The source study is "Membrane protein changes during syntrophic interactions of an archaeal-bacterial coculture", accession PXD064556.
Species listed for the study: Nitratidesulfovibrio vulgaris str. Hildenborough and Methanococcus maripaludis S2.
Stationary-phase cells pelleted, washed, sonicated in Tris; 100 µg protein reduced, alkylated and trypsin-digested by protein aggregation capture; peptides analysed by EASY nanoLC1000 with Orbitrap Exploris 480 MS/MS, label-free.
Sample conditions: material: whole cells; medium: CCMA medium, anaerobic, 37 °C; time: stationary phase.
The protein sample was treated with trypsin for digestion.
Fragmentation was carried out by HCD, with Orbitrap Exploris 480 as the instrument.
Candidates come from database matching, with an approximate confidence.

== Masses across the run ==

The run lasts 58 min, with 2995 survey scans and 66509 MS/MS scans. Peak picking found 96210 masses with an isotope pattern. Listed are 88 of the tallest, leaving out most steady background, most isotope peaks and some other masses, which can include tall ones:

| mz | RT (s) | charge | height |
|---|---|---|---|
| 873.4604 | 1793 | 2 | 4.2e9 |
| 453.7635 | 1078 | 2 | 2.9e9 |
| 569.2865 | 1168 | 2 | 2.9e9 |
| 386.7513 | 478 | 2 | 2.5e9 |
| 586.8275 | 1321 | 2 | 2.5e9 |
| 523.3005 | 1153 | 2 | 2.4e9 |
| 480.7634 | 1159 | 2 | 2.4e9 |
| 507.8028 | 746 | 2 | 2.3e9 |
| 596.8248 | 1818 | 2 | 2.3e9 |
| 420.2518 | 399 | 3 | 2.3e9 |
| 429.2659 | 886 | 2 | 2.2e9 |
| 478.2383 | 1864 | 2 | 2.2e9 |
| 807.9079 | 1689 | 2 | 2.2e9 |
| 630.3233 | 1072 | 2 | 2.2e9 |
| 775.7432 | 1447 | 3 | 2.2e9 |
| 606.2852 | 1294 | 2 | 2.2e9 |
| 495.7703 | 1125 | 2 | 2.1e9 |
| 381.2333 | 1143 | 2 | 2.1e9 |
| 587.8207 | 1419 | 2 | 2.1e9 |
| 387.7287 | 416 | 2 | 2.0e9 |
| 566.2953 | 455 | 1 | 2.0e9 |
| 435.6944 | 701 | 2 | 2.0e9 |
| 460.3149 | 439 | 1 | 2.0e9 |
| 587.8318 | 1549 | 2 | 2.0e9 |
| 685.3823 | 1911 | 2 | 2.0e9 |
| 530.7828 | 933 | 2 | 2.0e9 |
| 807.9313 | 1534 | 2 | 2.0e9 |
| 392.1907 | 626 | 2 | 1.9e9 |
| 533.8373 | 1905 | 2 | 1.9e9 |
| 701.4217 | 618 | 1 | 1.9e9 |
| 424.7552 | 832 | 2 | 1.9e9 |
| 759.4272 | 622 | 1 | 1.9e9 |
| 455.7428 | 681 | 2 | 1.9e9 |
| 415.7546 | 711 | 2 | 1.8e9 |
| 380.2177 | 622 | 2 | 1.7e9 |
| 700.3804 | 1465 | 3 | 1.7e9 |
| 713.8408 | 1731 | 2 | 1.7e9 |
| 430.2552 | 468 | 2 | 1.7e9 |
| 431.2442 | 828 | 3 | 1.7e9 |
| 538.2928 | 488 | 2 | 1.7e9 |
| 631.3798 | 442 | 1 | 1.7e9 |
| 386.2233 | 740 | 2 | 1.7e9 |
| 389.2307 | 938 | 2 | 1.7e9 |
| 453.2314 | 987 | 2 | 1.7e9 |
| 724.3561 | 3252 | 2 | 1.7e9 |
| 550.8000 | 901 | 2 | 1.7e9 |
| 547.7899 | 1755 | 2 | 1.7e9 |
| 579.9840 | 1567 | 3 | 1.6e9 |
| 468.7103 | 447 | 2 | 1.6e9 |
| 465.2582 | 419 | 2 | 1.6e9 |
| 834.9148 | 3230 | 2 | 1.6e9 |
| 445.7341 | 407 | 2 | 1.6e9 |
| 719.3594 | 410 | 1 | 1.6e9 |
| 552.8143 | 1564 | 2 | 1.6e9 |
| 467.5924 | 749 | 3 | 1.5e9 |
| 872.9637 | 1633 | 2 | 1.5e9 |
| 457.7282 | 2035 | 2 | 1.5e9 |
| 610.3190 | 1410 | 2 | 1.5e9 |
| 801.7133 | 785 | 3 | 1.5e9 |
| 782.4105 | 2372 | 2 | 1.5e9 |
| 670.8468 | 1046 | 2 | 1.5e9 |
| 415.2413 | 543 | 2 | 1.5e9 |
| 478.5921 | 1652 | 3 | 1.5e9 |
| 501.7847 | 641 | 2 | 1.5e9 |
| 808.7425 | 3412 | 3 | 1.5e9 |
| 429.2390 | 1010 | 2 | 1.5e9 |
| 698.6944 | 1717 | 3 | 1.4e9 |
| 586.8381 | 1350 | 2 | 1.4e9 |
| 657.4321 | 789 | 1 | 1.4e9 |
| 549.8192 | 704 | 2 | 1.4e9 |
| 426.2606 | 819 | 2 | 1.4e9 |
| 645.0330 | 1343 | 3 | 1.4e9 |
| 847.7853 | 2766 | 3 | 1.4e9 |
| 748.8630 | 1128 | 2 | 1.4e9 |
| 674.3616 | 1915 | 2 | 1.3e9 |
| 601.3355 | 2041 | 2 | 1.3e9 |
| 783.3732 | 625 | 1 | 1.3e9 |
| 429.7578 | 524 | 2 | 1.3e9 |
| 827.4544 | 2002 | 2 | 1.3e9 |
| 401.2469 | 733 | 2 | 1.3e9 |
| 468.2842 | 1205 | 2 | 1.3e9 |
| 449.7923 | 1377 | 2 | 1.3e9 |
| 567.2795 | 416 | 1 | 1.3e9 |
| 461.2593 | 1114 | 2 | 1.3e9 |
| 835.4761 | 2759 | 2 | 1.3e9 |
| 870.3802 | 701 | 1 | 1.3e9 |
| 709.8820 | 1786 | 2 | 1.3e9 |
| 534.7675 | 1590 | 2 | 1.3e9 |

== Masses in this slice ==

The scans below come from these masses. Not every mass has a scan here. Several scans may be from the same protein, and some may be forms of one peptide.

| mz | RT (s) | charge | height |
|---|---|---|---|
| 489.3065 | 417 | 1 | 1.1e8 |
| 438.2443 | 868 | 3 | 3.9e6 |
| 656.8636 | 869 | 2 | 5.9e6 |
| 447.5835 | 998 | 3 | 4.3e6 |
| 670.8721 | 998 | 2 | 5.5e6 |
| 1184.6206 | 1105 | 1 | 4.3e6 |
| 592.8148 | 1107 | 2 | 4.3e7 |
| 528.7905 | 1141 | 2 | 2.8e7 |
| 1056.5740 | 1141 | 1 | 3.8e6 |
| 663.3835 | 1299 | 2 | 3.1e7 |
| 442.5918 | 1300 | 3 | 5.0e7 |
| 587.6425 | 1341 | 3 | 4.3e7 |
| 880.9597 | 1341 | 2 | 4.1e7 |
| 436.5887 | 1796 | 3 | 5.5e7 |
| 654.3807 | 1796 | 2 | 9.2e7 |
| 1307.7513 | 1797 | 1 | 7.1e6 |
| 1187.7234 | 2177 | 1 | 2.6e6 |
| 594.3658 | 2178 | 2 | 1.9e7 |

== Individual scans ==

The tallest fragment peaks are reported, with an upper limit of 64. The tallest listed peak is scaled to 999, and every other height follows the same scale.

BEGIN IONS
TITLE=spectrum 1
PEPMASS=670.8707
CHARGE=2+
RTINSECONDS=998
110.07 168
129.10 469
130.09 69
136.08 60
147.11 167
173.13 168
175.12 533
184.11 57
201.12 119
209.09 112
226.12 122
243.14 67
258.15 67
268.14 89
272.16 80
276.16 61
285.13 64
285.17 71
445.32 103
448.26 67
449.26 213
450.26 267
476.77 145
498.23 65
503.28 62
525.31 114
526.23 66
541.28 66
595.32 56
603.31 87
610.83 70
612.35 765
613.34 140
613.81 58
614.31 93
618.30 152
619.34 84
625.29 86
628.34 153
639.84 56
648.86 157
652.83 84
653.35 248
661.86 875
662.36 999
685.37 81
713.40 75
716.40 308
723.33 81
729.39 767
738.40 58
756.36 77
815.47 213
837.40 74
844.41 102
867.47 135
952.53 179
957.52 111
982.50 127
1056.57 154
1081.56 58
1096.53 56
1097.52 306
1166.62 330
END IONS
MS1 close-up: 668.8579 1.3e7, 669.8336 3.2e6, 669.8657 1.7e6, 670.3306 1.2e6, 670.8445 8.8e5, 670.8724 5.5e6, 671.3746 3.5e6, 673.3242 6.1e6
Ranked matches:
1. QRVLDTPGLADR (0.99)
Protein: D-lactate dehydrogenase (cytochrome) (DVU_0253, Q72FG1, Nitratidesulfovibrio vulgaris)
Identified fragments: {"662.36": "precursor-17(2+)", "661.86": "precursor-18(2+)", "729.39": "y7", "612.35": "b5", "175.12": "y1", "1166.62": "b11", "1056.57": "y10", "628.34": "y6", "867.47": "b8", "844.41": "y8", "268.14": "b2-17", "713.40": "b6", "285.17": "b2", "595.32": "b5-17"}

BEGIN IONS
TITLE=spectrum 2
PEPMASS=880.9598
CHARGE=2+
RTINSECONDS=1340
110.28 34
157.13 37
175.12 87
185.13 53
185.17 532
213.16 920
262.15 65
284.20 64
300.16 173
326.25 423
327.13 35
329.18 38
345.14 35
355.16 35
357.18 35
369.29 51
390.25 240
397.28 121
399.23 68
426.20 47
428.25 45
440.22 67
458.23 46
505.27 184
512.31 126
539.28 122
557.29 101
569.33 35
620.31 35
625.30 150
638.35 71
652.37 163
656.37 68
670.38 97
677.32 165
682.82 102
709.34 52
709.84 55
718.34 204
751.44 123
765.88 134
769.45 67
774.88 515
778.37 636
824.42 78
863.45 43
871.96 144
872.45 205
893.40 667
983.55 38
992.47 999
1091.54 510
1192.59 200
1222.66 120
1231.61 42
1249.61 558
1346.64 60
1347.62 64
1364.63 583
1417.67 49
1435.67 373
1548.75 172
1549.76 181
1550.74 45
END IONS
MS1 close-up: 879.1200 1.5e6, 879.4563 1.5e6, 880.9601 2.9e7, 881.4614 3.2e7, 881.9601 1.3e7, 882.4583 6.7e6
Ranked matches:
1. LVLADGTVVDTGDDKSR (0.99)
Protein: D-lactate dehydrogenase (cytochrome) (DVU_0253, Q72FG1, Nitratidesulfovibrio vulgaris)
Identified fragments: {"992.47": "y9", "213.16": "b2", "893.40": "y8", "778.37": "y7", "1364.63": "y13", "1249.61": "y12", "185.17": "a2", "774.88": "y15(2+)", "1091.54": "y10", "326.25": "b3", "1435.67": "y14", "390.25": "y3", "872.45": "precursor-18(2+) isotope", "718.34": "y14(2+)", "1192.59": "y11", "505.27": "y4", "1549.76": "y15 isotope", "300.16": "internal LAD", "1548.75": "y15", "677.32": "y6", "652.37": "b7-18", "625.30": "y12(2+)", "871.96": "precursor-18(2+)", "765.88": "y15-18(2+)", "512.31": "b5", "751.44": "b8-18", "397.28": "b4", "682.82": "y13(2+)", "670.38": "b7", "175.12": "y1", "824.42": "y16(2+)", "769.45": "b8", "262.15": "y2", "284.20": "internal VLA", "1346.64": "y13-18", "709.84": "y14-18(2+) isotope", "185.13": "internal LA", "709.34": "y14-18(2+)", "369.29": "a4", "1417.67": "y14-18", "983.55": "b10", "157.13": "internal LA-28", "569.33": "b6", "357.18": "internal LADG", "345.14": "internal ADGT"}

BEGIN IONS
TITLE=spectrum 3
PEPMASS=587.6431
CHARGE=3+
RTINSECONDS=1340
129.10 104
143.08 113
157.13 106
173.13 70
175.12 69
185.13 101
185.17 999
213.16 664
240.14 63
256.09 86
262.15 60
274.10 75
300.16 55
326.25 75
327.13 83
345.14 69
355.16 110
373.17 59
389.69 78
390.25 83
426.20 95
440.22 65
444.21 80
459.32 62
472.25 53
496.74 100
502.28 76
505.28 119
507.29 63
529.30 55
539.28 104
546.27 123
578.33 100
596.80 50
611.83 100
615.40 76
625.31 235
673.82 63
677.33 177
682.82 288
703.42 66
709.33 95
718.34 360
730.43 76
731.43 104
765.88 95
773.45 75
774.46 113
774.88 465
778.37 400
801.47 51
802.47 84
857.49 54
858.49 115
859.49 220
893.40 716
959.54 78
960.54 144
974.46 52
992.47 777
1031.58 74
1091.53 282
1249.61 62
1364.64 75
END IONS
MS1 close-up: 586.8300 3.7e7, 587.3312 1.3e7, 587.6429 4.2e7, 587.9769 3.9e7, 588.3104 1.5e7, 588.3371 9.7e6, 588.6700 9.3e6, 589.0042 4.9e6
The same neutral mass as scan 2, in a different charge state and at about the same time. The peaks in common include scan 2's y9, y10, y12, y12(2+), y13, y13(2+), y14(2+) and y15(2+).
Ranked matches:
1. LVLADGTVVDTGDDKSR (0.99)
Protein: D-lactate dehydrogenase (cytochrome) (DVU_0253, Q72FG1, Nitratidesulfovibrio vulgaris)
Identified fragments: {"185.17": "a2", "992.47": "y9", "893.40": "y8", "213.16": "b2", "774.88": "y15(2+)", "778.37": "y7", "718.34": "y14(2+)", "682.82": "y13(2+)", "1091.53": "y10", "625.31": "y12(2+)", "677.33": "y6", "546.27": "y10(2+)", "505.28": "y4", "157.13": "internal LA-28", "185.13": "internal LA", "496.74": "y9(2+)", "709.33": "y14-18(2+)", "765.88": "y15-18(2+)", "256.09": "internal DGT-18", "390.25": "y3", "389.69": "y7(2+)", "1364.64": "y13", "274.10": "internal DGT", "326.25": "b3", "345.14": "internal ADGT", "175.12": "y1", "673.82": "y13-18(2+)", "1249.61": "y12", "262.15": "y2", "373.17": "internal DGTV", "300.16": "internal LAD", "974.46": "y9-18", "596.80": "y11(2+)"}

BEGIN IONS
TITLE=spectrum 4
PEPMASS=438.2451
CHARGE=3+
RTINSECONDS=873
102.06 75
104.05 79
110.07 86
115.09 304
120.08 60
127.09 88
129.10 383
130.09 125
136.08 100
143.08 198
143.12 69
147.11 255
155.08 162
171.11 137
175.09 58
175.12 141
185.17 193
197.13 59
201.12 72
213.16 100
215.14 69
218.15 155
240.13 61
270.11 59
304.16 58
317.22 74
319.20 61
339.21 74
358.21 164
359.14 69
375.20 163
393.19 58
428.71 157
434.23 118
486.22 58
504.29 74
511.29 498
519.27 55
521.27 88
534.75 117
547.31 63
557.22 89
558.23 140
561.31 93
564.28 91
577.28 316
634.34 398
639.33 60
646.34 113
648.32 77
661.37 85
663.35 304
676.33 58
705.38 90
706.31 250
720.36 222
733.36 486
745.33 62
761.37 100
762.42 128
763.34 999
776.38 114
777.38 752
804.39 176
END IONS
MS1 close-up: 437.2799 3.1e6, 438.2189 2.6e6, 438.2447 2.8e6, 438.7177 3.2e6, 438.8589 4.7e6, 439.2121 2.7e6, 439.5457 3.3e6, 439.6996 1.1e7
Ranked matches:
1. KIGPDPASIDTAK (0.99)
Protein: D-lactate dehydrogenase (cytochrome) (DVU_0253, Q72FG1, Nitratidesulfovibrio vulgaris)
Identified fragments: {"511.29": "b5", "634.34": "y6", "129.10": "y1-18", "147.11": "y1", "375.20": "b8-17(2+)", "218.15": "y2", "130.09": "y1-17", "434.23": "y4", "705.38": "y7", "661.37": "b7-18", "201.12": "y2-17", "547.31": "y5", "319.20": "y3", "270.11": "internal GPD"}
Looks chimeric with: AAGDWVEK/2 at m/z 438.22, with b2 143.08, y4 561.31, y5 676.33, y6 733.36, y7 804.39

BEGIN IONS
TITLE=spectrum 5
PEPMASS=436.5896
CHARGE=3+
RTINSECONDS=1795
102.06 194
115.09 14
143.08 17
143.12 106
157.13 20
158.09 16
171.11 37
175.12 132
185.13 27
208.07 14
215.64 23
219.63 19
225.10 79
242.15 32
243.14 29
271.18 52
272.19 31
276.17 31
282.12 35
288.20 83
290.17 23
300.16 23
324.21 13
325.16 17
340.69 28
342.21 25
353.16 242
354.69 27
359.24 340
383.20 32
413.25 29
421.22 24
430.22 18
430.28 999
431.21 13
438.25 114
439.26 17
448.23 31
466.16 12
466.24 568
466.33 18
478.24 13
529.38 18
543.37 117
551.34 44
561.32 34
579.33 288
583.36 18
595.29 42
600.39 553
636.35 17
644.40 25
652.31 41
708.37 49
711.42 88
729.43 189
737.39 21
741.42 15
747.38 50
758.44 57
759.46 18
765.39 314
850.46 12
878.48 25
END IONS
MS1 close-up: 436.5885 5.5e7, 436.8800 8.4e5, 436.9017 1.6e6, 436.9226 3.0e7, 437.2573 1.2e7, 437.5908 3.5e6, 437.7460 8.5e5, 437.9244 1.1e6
Ranked matches:
1. SHGAILEGLAALR (0.99)
Protein: D-lactate dehydrogenase (cytochrome) (DVU_0253, Q72FG1, Nitratidesulfovibrio vulgaris)
Identified fragments: {"430.28": "y4", "466.24": "b5", "600.39": "y6", "359.24": "y3", "765.39": "b8", "579.33": "b6", "353.16": "b4", "102.06": "immonium E", "729.43": "y7", "175.12": "y1", "543.37": "y5", "438.25": "a5", "143.12": "internal GL-28", "711.42": "y7-18", "288.20": "y2", "225.10": "b2", "271.18": "y2-17", "747.38": "b8-18", "708.37": "b7", "551.34": "a6", "171.11": "internal GL", "282.12": "b3", "561.32": "b6-18", "242.15": "internal GAI", "383.20": "b8(2+)", "448.23": "b5-18", "272.19": "y5(2+)", "413.25": "y4-17", "243.14": "internal LE", "354.69": "b7(2+)", "185.13": "internal AI", "342.21": "y3-17", "878.48": "b9", "290.17": "b6(2+)", "215.64": "y4(2+)", "300.16": "internal LEG", "737.39": "a8", "157.13": "internal AI-28", "583.36": "y6-17", "143.08": "internal AA", "325.16": "a4", "158.09": "y1-17", "115.09": "internal AA-28"}

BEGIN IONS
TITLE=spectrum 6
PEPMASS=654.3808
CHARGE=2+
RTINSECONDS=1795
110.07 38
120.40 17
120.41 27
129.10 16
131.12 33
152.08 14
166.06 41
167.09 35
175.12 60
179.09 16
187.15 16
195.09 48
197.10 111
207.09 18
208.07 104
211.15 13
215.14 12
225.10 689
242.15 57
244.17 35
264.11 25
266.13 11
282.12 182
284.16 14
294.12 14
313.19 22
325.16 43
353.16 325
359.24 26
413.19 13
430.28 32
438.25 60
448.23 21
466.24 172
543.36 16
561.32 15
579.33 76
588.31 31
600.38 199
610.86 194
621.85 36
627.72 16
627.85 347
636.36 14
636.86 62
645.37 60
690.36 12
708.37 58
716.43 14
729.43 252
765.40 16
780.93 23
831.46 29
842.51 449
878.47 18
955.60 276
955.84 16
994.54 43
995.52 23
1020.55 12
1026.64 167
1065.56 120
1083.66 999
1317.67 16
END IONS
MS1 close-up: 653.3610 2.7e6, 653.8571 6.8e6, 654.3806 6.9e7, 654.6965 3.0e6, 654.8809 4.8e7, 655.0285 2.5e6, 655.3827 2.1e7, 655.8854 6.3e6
Same neutral mass as scan 5, in a different charge state and at about the same time. The peaks in common include that scan's b8, b9, y1, y3, y4, y5, y6 and y7.
Ranked matches:
1. SHGAILEGLAALR (0.99)
Protein: D-lactate dehydrogenase (cytochrome) (DVU_0253, Q72FG1, Nitratidesulfovibrio vulgaris)
Identified fragments: {"1083.66": "y11", "225.10": "b2", "842.51": "y8", "353.16": "b4", "955.60": "y9", "729.43": "y7", "600.38": "y6", "610.86": "y12(2+)", "282.12": "b3", "466.24": "b5", "1026.64": "y10", "197.10": "a2", "579.33": "b6", "438.25": "a5", "175.12": "y1", "645.37": "precursor-18(2+)", "708.37": "b7", "242.15": "internal GAI", "195.09": "internal HG", "325.16": "a4", "110.07": "immonium H", "167.09": "internal HG-28", "430.28": "y4", "359.24": "y3", "264.11": "b3-18", "448.23": "b5-18", "207.09": "b2-18", "878.47": "b9", "765.40": "b8", "543.36": "y5", "561.32": "b6-18", "1020.55": "b11", "690.36": "b7-18", "266.13": "internal HGA"}

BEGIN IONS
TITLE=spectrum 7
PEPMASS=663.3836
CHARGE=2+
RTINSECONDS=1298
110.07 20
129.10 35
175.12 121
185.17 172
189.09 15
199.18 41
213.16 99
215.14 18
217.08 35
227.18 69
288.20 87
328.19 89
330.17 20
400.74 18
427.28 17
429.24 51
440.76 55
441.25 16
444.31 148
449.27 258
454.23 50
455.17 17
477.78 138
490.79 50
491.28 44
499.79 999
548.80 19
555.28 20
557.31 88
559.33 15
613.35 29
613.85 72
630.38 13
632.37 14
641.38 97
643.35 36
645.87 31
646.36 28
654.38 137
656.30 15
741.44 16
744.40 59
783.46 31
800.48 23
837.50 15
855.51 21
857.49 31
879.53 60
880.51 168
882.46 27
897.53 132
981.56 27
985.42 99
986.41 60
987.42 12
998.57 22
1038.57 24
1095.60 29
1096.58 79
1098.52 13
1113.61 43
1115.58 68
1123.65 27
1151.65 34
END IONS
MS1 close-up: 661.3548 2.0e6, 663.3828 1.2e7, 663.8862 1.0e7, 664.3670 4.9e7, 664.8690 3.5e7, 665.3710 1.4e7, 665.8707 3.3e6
Ranked matches:
1. VLDTPGLADRIR (0.99)
Protein: D-lactate dehydrogenase (cytochrome) (DVU_0253, Q72FG1, Nitratidesulfovibrio vulgaris)
Identified fragments: {"499.79": "y9(2+)", "449.27": "y8(2+)", "185.17": "a2", "880.51": "y8-17", "444.31": "y3", "654.38": "precursor-18(2+)", "897.53": "y8", "175.12": "y1", "213.16": "b2", "328.19": "b3", "557.31": "y10(2+)", "288.20": "y2", "1096.58": "y10-17", "613.85": "y11(2+)", "879.53": "y8-18", "440.76": "y8-17(2+)", "429.24": "b4", "490.79": "y9-18(2+)", "454.23": "internal PGLAD", "491.28": "y9-17(2+)", "1113.61": "y10", "217.08": "internal DT", "1151.65": "b11", "783.46": "y7-17", "613.35": "y5-17", "1095.60": "y10-18", "882.46": "b9", "981.56": "y9-17", "1123.65": "a11", "1038.57": "b10", "800.48": "y7", "998.57": "y9", "330.17": "internal LDT", "548.80": "y10-17(2+)", "400.74": "y7(2+)", "427.28": "y3-17", "189.09": "internal DT-28", "559.33": "y4"}
Looks chimeric with: VIEELTGQSPVR/2 at m/z 664.36, with y6 643.35, y7 744.40, y8 857.49, y10 1115.58

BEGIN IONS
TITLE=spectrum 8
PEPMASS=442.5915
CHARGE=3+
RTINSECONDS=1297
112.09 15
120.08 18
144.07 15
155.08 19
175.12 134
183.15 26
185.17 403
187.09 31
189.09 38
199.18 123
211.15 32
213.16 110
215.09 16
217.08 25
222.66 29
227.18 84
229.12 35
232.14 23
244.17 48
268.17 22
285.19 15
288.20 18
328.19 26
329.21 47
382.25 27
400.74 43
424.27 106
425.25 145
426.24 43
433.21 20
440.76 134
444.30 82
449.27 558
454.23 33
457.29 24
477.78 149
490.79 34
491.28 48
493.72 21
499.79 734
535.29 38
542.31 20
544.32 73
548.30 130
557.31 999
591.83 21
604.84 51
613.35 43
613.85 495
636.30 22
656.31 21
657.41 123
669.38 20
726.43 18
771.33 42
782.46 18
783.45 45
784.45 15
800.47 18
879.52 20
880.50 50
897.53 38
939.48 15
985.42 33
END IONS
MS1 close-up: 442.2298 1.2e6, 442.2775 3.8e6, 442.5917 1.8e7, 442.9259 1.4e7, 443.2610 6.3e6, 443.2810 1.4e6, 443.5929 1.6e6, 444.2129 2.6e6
Same neutral mass as scan 7, in a different charge state and at about the same time. Shared peaks include scan 7's y3, y7, y7(2+), y8, y8(2+), y9(2+), y10(2+) and y11(2+).
Ranked matches:
1. VLDTPGLADRIR (0.99)
Protein: D-lactate dehydrogenase (cytochrome) (DVU_0253, Q72FG1, Nitratidesulfovibrio vulgaris)
Identified fragments: {"557.31": "y10(2+)", "499.79": "y9(2+)", "449.27": "y8(2+)", "613.85": "y11(2+)", "185.17": "a2", "175.12": "y1", "440.76": "y8-17(2+)", "548.30": "y10-18(2+)", "213.16": "b2", "444.30": "y3", "604.84": "y11-18(2+)", "880.50": "y8-17", "491.28": "y9-17(2+)", "783.45": "y7-17", "400.74": "y7(2+)", "613.35": "y5-17", "189.09": "internal DT-28", "897.53": "y8", "229.12": "internal LD", "490.79": "y9-18(2+)", "454.23": "internal PGLAD", "222.66": "y3(2+)", "328.19": "b3", "217.08": "internal DT", "268.17": "internal PGL", "879.52": "y8-18", "542.31": "y4-17", "155.08": "internal PG", "726.43": "y6-17", "800.47": "y7", "288.20": "y2", "782.46": "y7-18", "112.09": "immonium R-17"}

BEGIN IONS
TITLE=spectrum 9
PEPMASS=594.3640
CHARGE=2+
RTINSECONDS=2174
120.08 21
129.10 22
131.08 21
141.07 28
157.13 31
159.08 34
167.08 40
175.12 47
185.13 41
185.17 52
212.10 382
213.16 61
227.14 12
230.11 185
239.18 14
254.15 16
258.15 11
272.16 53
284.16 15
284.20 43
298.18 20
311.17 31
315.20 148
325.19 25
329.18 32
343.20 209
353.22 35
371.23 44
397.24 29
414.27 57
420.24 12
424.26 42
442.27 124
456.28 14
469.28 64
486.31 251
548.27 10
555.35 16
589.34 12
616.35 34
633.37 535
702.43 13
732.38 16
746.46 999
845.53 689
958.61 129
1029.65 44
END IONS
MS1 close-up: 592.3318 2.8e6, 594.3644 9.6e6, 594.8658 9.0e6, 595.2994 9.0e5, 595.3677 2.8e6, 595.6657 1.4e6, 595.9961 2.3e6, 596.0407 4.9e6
Ranked matches:
1. ASALVIFPTIR (0.99)
Protein: D-lactate dehydrogenase (cytochrome) (DVU_0253, Q72FG1, Nitratidesulfovibrio vulgaris)
Identified fragments: {"746.46": "y6", "845.53": "y7", "633.37": "y5", "212.10": "b3-18", "486.31": "y4", "343.20": "b4", "230.11": "b3", "315.20": "a4", "958.61": "y8", "442.27": "b5", "469.28": "y4-17", "213.16": "internal LV", "414.27": "a5", "272.16": "internal SAL", "185.17": "internal LV-28", "175.12": "y1", "1029.65": "y9", "371.23": "internal SALV", "284.20": "internal ALV", "424.26": "b5-18", "185.13": "internal AL", "616.35": "y5-17", "159.08": "b2", "157.13": "internal AL-28", "141.07": "b2-18", "325.19": "b4-18", "120.08": "immonium F", "131.08": "a2", "555.35": "b6", "254.15": "internal SAL-18"}

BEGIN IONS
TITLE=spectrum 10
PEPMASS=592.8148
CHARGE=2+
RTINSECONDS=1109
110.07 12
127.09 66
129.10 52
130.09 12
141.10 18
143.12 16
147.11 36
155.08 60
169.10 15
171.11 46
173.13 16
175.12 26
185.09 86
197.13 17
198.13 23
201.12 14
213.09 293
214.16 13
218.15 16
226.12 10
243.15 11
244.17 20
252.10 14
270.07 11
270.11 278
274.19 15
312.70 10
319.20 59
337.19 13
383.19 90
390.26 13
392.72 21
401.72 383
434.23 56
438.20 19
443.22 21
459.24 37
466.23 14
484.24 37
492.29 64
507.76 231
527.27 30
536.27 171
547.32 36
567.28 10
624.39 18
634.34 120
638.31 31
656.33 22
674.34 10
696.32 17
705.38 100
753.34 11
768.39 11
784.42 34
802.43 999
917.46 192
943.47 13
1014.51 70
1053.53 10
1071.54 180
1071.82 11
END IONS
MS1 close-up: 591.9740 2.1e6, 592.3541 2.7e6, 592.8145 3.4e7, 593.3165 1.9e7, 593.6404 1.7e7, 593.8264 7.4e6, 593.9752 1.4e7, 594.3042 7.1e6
Compared with scan 4, the neutral mass is about 128.10 Da lighter. Recurring here: scan 4's y1, y2, y3, y4, y5, y6 and y7. Moved by the same mass: that scan's b5 to 383.19 (b4 here).
Ranked matches:
1. IGPDPASIDTAK (0.99)
Protein: D-lactate dehydrogenase (cytochrome) (DVU_0253, Q72FG1, Nitratidesulfovibrio vulgaris)
Identified fragments: {"802.43": "y8", "401.72": "y8(2+)", "213.09": "internal PD", "270.11": "internal GPD", "507.76": "y10(2+)", "917.46": "y9", "1071.54": "y11", "536.27": "y11(2+)", "634.34": "y6", "705.38": "y7", "383.19": "b4", "185.09": "internal PD-28", "1014.51": "y10", "127.09": "internal GP-28", "155.08": "internal GP", "319.20": "y3", "434.23": "y4", "129.10": "y1-18", "171.11": "b2", "459.24": "y9(2+)", "484.24": "internal PASID", "147.11": "y1", "547.32": "y5", "784.42": "y8-18", "527.27": "y11-18(2+)", "392.72": "y8-18(2+)", "141.10": "internal PA-28", "218.15": "y2", "143.12": "a2", "169.10": "internal PA", "201.12": "y2-17", "130.09": "y1-17", "1053.53": "y11-18"}

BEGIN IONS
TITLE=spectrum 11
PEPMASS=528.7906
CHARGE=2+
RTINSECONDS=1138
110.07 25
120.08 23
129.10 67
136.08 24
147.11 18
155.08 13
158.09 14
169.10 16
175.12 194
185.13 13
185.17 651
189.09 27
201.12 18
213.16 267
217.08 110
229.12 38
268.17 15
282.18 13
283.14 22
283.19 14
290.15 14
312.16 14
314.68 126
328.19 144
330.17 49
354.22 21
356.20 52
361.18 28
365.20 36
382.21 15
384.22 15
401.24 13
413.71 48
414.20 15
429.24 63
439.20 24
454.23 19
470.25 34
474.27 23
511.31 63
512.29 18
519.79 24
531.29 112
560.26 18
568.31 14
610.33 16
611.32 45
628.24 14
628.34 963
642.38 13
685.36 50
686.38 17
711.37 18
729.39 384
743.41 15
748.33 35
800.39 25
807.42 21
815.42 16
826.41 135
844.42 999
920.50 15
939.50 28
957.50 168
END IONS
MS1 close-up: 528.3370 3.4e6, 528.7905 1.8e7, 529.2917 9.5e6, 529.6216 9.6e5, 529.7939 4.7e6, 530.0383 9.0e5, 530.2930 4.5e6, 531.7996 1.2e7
Relative to scan 7, this peptide measures about 269.19 Da lighter. Recurring here: scan 7's b2, b3, b4 and y1. Moved by the same mass, divided by the ion's charge: that scan's y4 to 290.15 (y2 here), y7 to 531.29 (y5 here), y8 to 628.34 (y6 here), y8(2+) to 314.68 (y6(2+) here), y9 to 729.39 (y7 here).
Ranked matches:
1. VLDTPGLADR (0.99)
Protein: D-lactate dehydrogenase (cytochrome) (DVU_0253, Q72FG1, Nitratidesulfovibrio vulgaris)
Identified fragments: {"844.42": "y8", "628.34": "y6", "185.17": "a2", "729.39": "y7", "213.16": "b2", "175.12": "y1", "957.50": "y9", "328.19": "b3", "826.41": "y8-18", "314.68": "y6(2+)", "531.29": "y5", "217.08": "internal DT", "429.24": "b4", "356.20": "y7-18(2+)", "330.17": "internal LDT", "413.71": "y8-18(2+)", "611.32": "y6-17", "229.12": "internal LD", "365.20": "y7(2+)", "470.25": "y9-18(2+)", "361.18": "y3", "939.50": "y9-18", "189.09": "internal DT-28", "474.27": "y4", "454.23": "internal PGLAD", "201.12": "internal LD-28", "610.33": "y6-18", "268.17": "internal PGL", "414.20": "y8-17(2+)", "290.15": "y2", "312.16": "internal LDT-18", "158.09": "y1-17", "401.24": "a4", "155.08": "internal PG", "185.13": "internal LA"}

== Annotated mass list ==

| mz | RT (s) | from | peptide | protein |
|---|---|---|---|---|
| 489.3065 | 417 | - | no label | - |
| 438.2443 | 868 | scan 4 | KIGPDPASIDTAK | D-lactate dehydrogenase (cytochrome) (Q72FG1) |
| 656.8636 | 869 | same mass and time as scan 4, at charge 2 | KIGPDPASIDTAK | D-lactate dehydrogenase (cytochrome) (Q72FG1) |
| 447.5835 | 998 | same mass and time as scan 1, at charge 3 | QRVLDTPGLADR | D-lactate dehydrogenase (cytochrome) (Q72FG1) |
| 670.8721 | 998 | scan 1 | QRVLDTPGLADR | D-lactate dehydrogenase (cytochrome) (Q72FG1) |
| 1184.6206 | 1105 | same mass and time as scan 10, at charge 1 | IGPDPASIDTAK | D-lactate dehydrogenase (cytochrome) (Q72FG1) |
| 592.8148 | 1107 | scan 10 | IGPDPASIDTAK | D-lactate dehydrogenase (cytochrome) (Q72FG1) |
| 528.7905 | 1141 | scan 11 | VLDTPGLADR | D-lactate dehydrogenase (cytochrome) (Q72FG1) |
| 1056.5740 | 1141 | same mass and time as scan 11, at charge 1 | VLDTPGLADR | D-lactate dehydrogenase (cytochrome) (Q72FG1) |
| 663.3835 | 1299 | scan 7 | VLDTPGLADRIR | D-lactate dehydrogenase (cytochrome) (Q72FG1) |
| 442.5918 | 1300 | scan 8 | VLDTPGLADRIR | D-lactate dehydrogenase (cytochrome) (Q72FG1) |
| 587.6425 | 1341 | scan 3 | LVLADGTVVDTGDDKSR | D-lactate dehydrogenase (cytochrome) (Q72FG1) |
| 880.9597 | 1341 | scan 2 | LVLADGTVVDTGDDKSR | D-lactate dehydrogenase (cytochrome) (Q72FG1) |
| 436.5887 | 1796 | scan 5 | SHGAILEGLAALR | D-lactate dehydrogenase (cytochrome) (Q72FG1) |
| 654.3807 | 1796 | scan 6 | SHGAILEGLAALR | D-lactate dehydrogenase (cytochrome) (Q72FG1) |
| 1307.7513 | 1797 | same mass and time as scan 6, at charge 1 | SHGAILEGLAALR | D-lactate dehydrogenase (cytochrome) (Q72FG1) |
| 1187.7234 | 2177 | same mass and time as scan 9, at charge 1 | ASALVIFPTIR | D-lactate dehydrogenase (cytochrome) (Q72FG1) |
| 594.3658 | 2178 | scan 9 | ASALVIFPTIR | D-lactate dehydrogenase (cytochrome) (Q72FG1) |

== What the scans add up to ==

- Scans 1, 2, 3, 4, 5, 6, 7, 8, 9, 10 and 11: 8 peptides of D-lactate dehydrogenase (cytochrome) (DVU_0253, Q72FG1, Nitratidesulfovibrio vulgaris). These scans cover residues 128-140, 169-185, 191-217 and 272-282 of its 941 residues.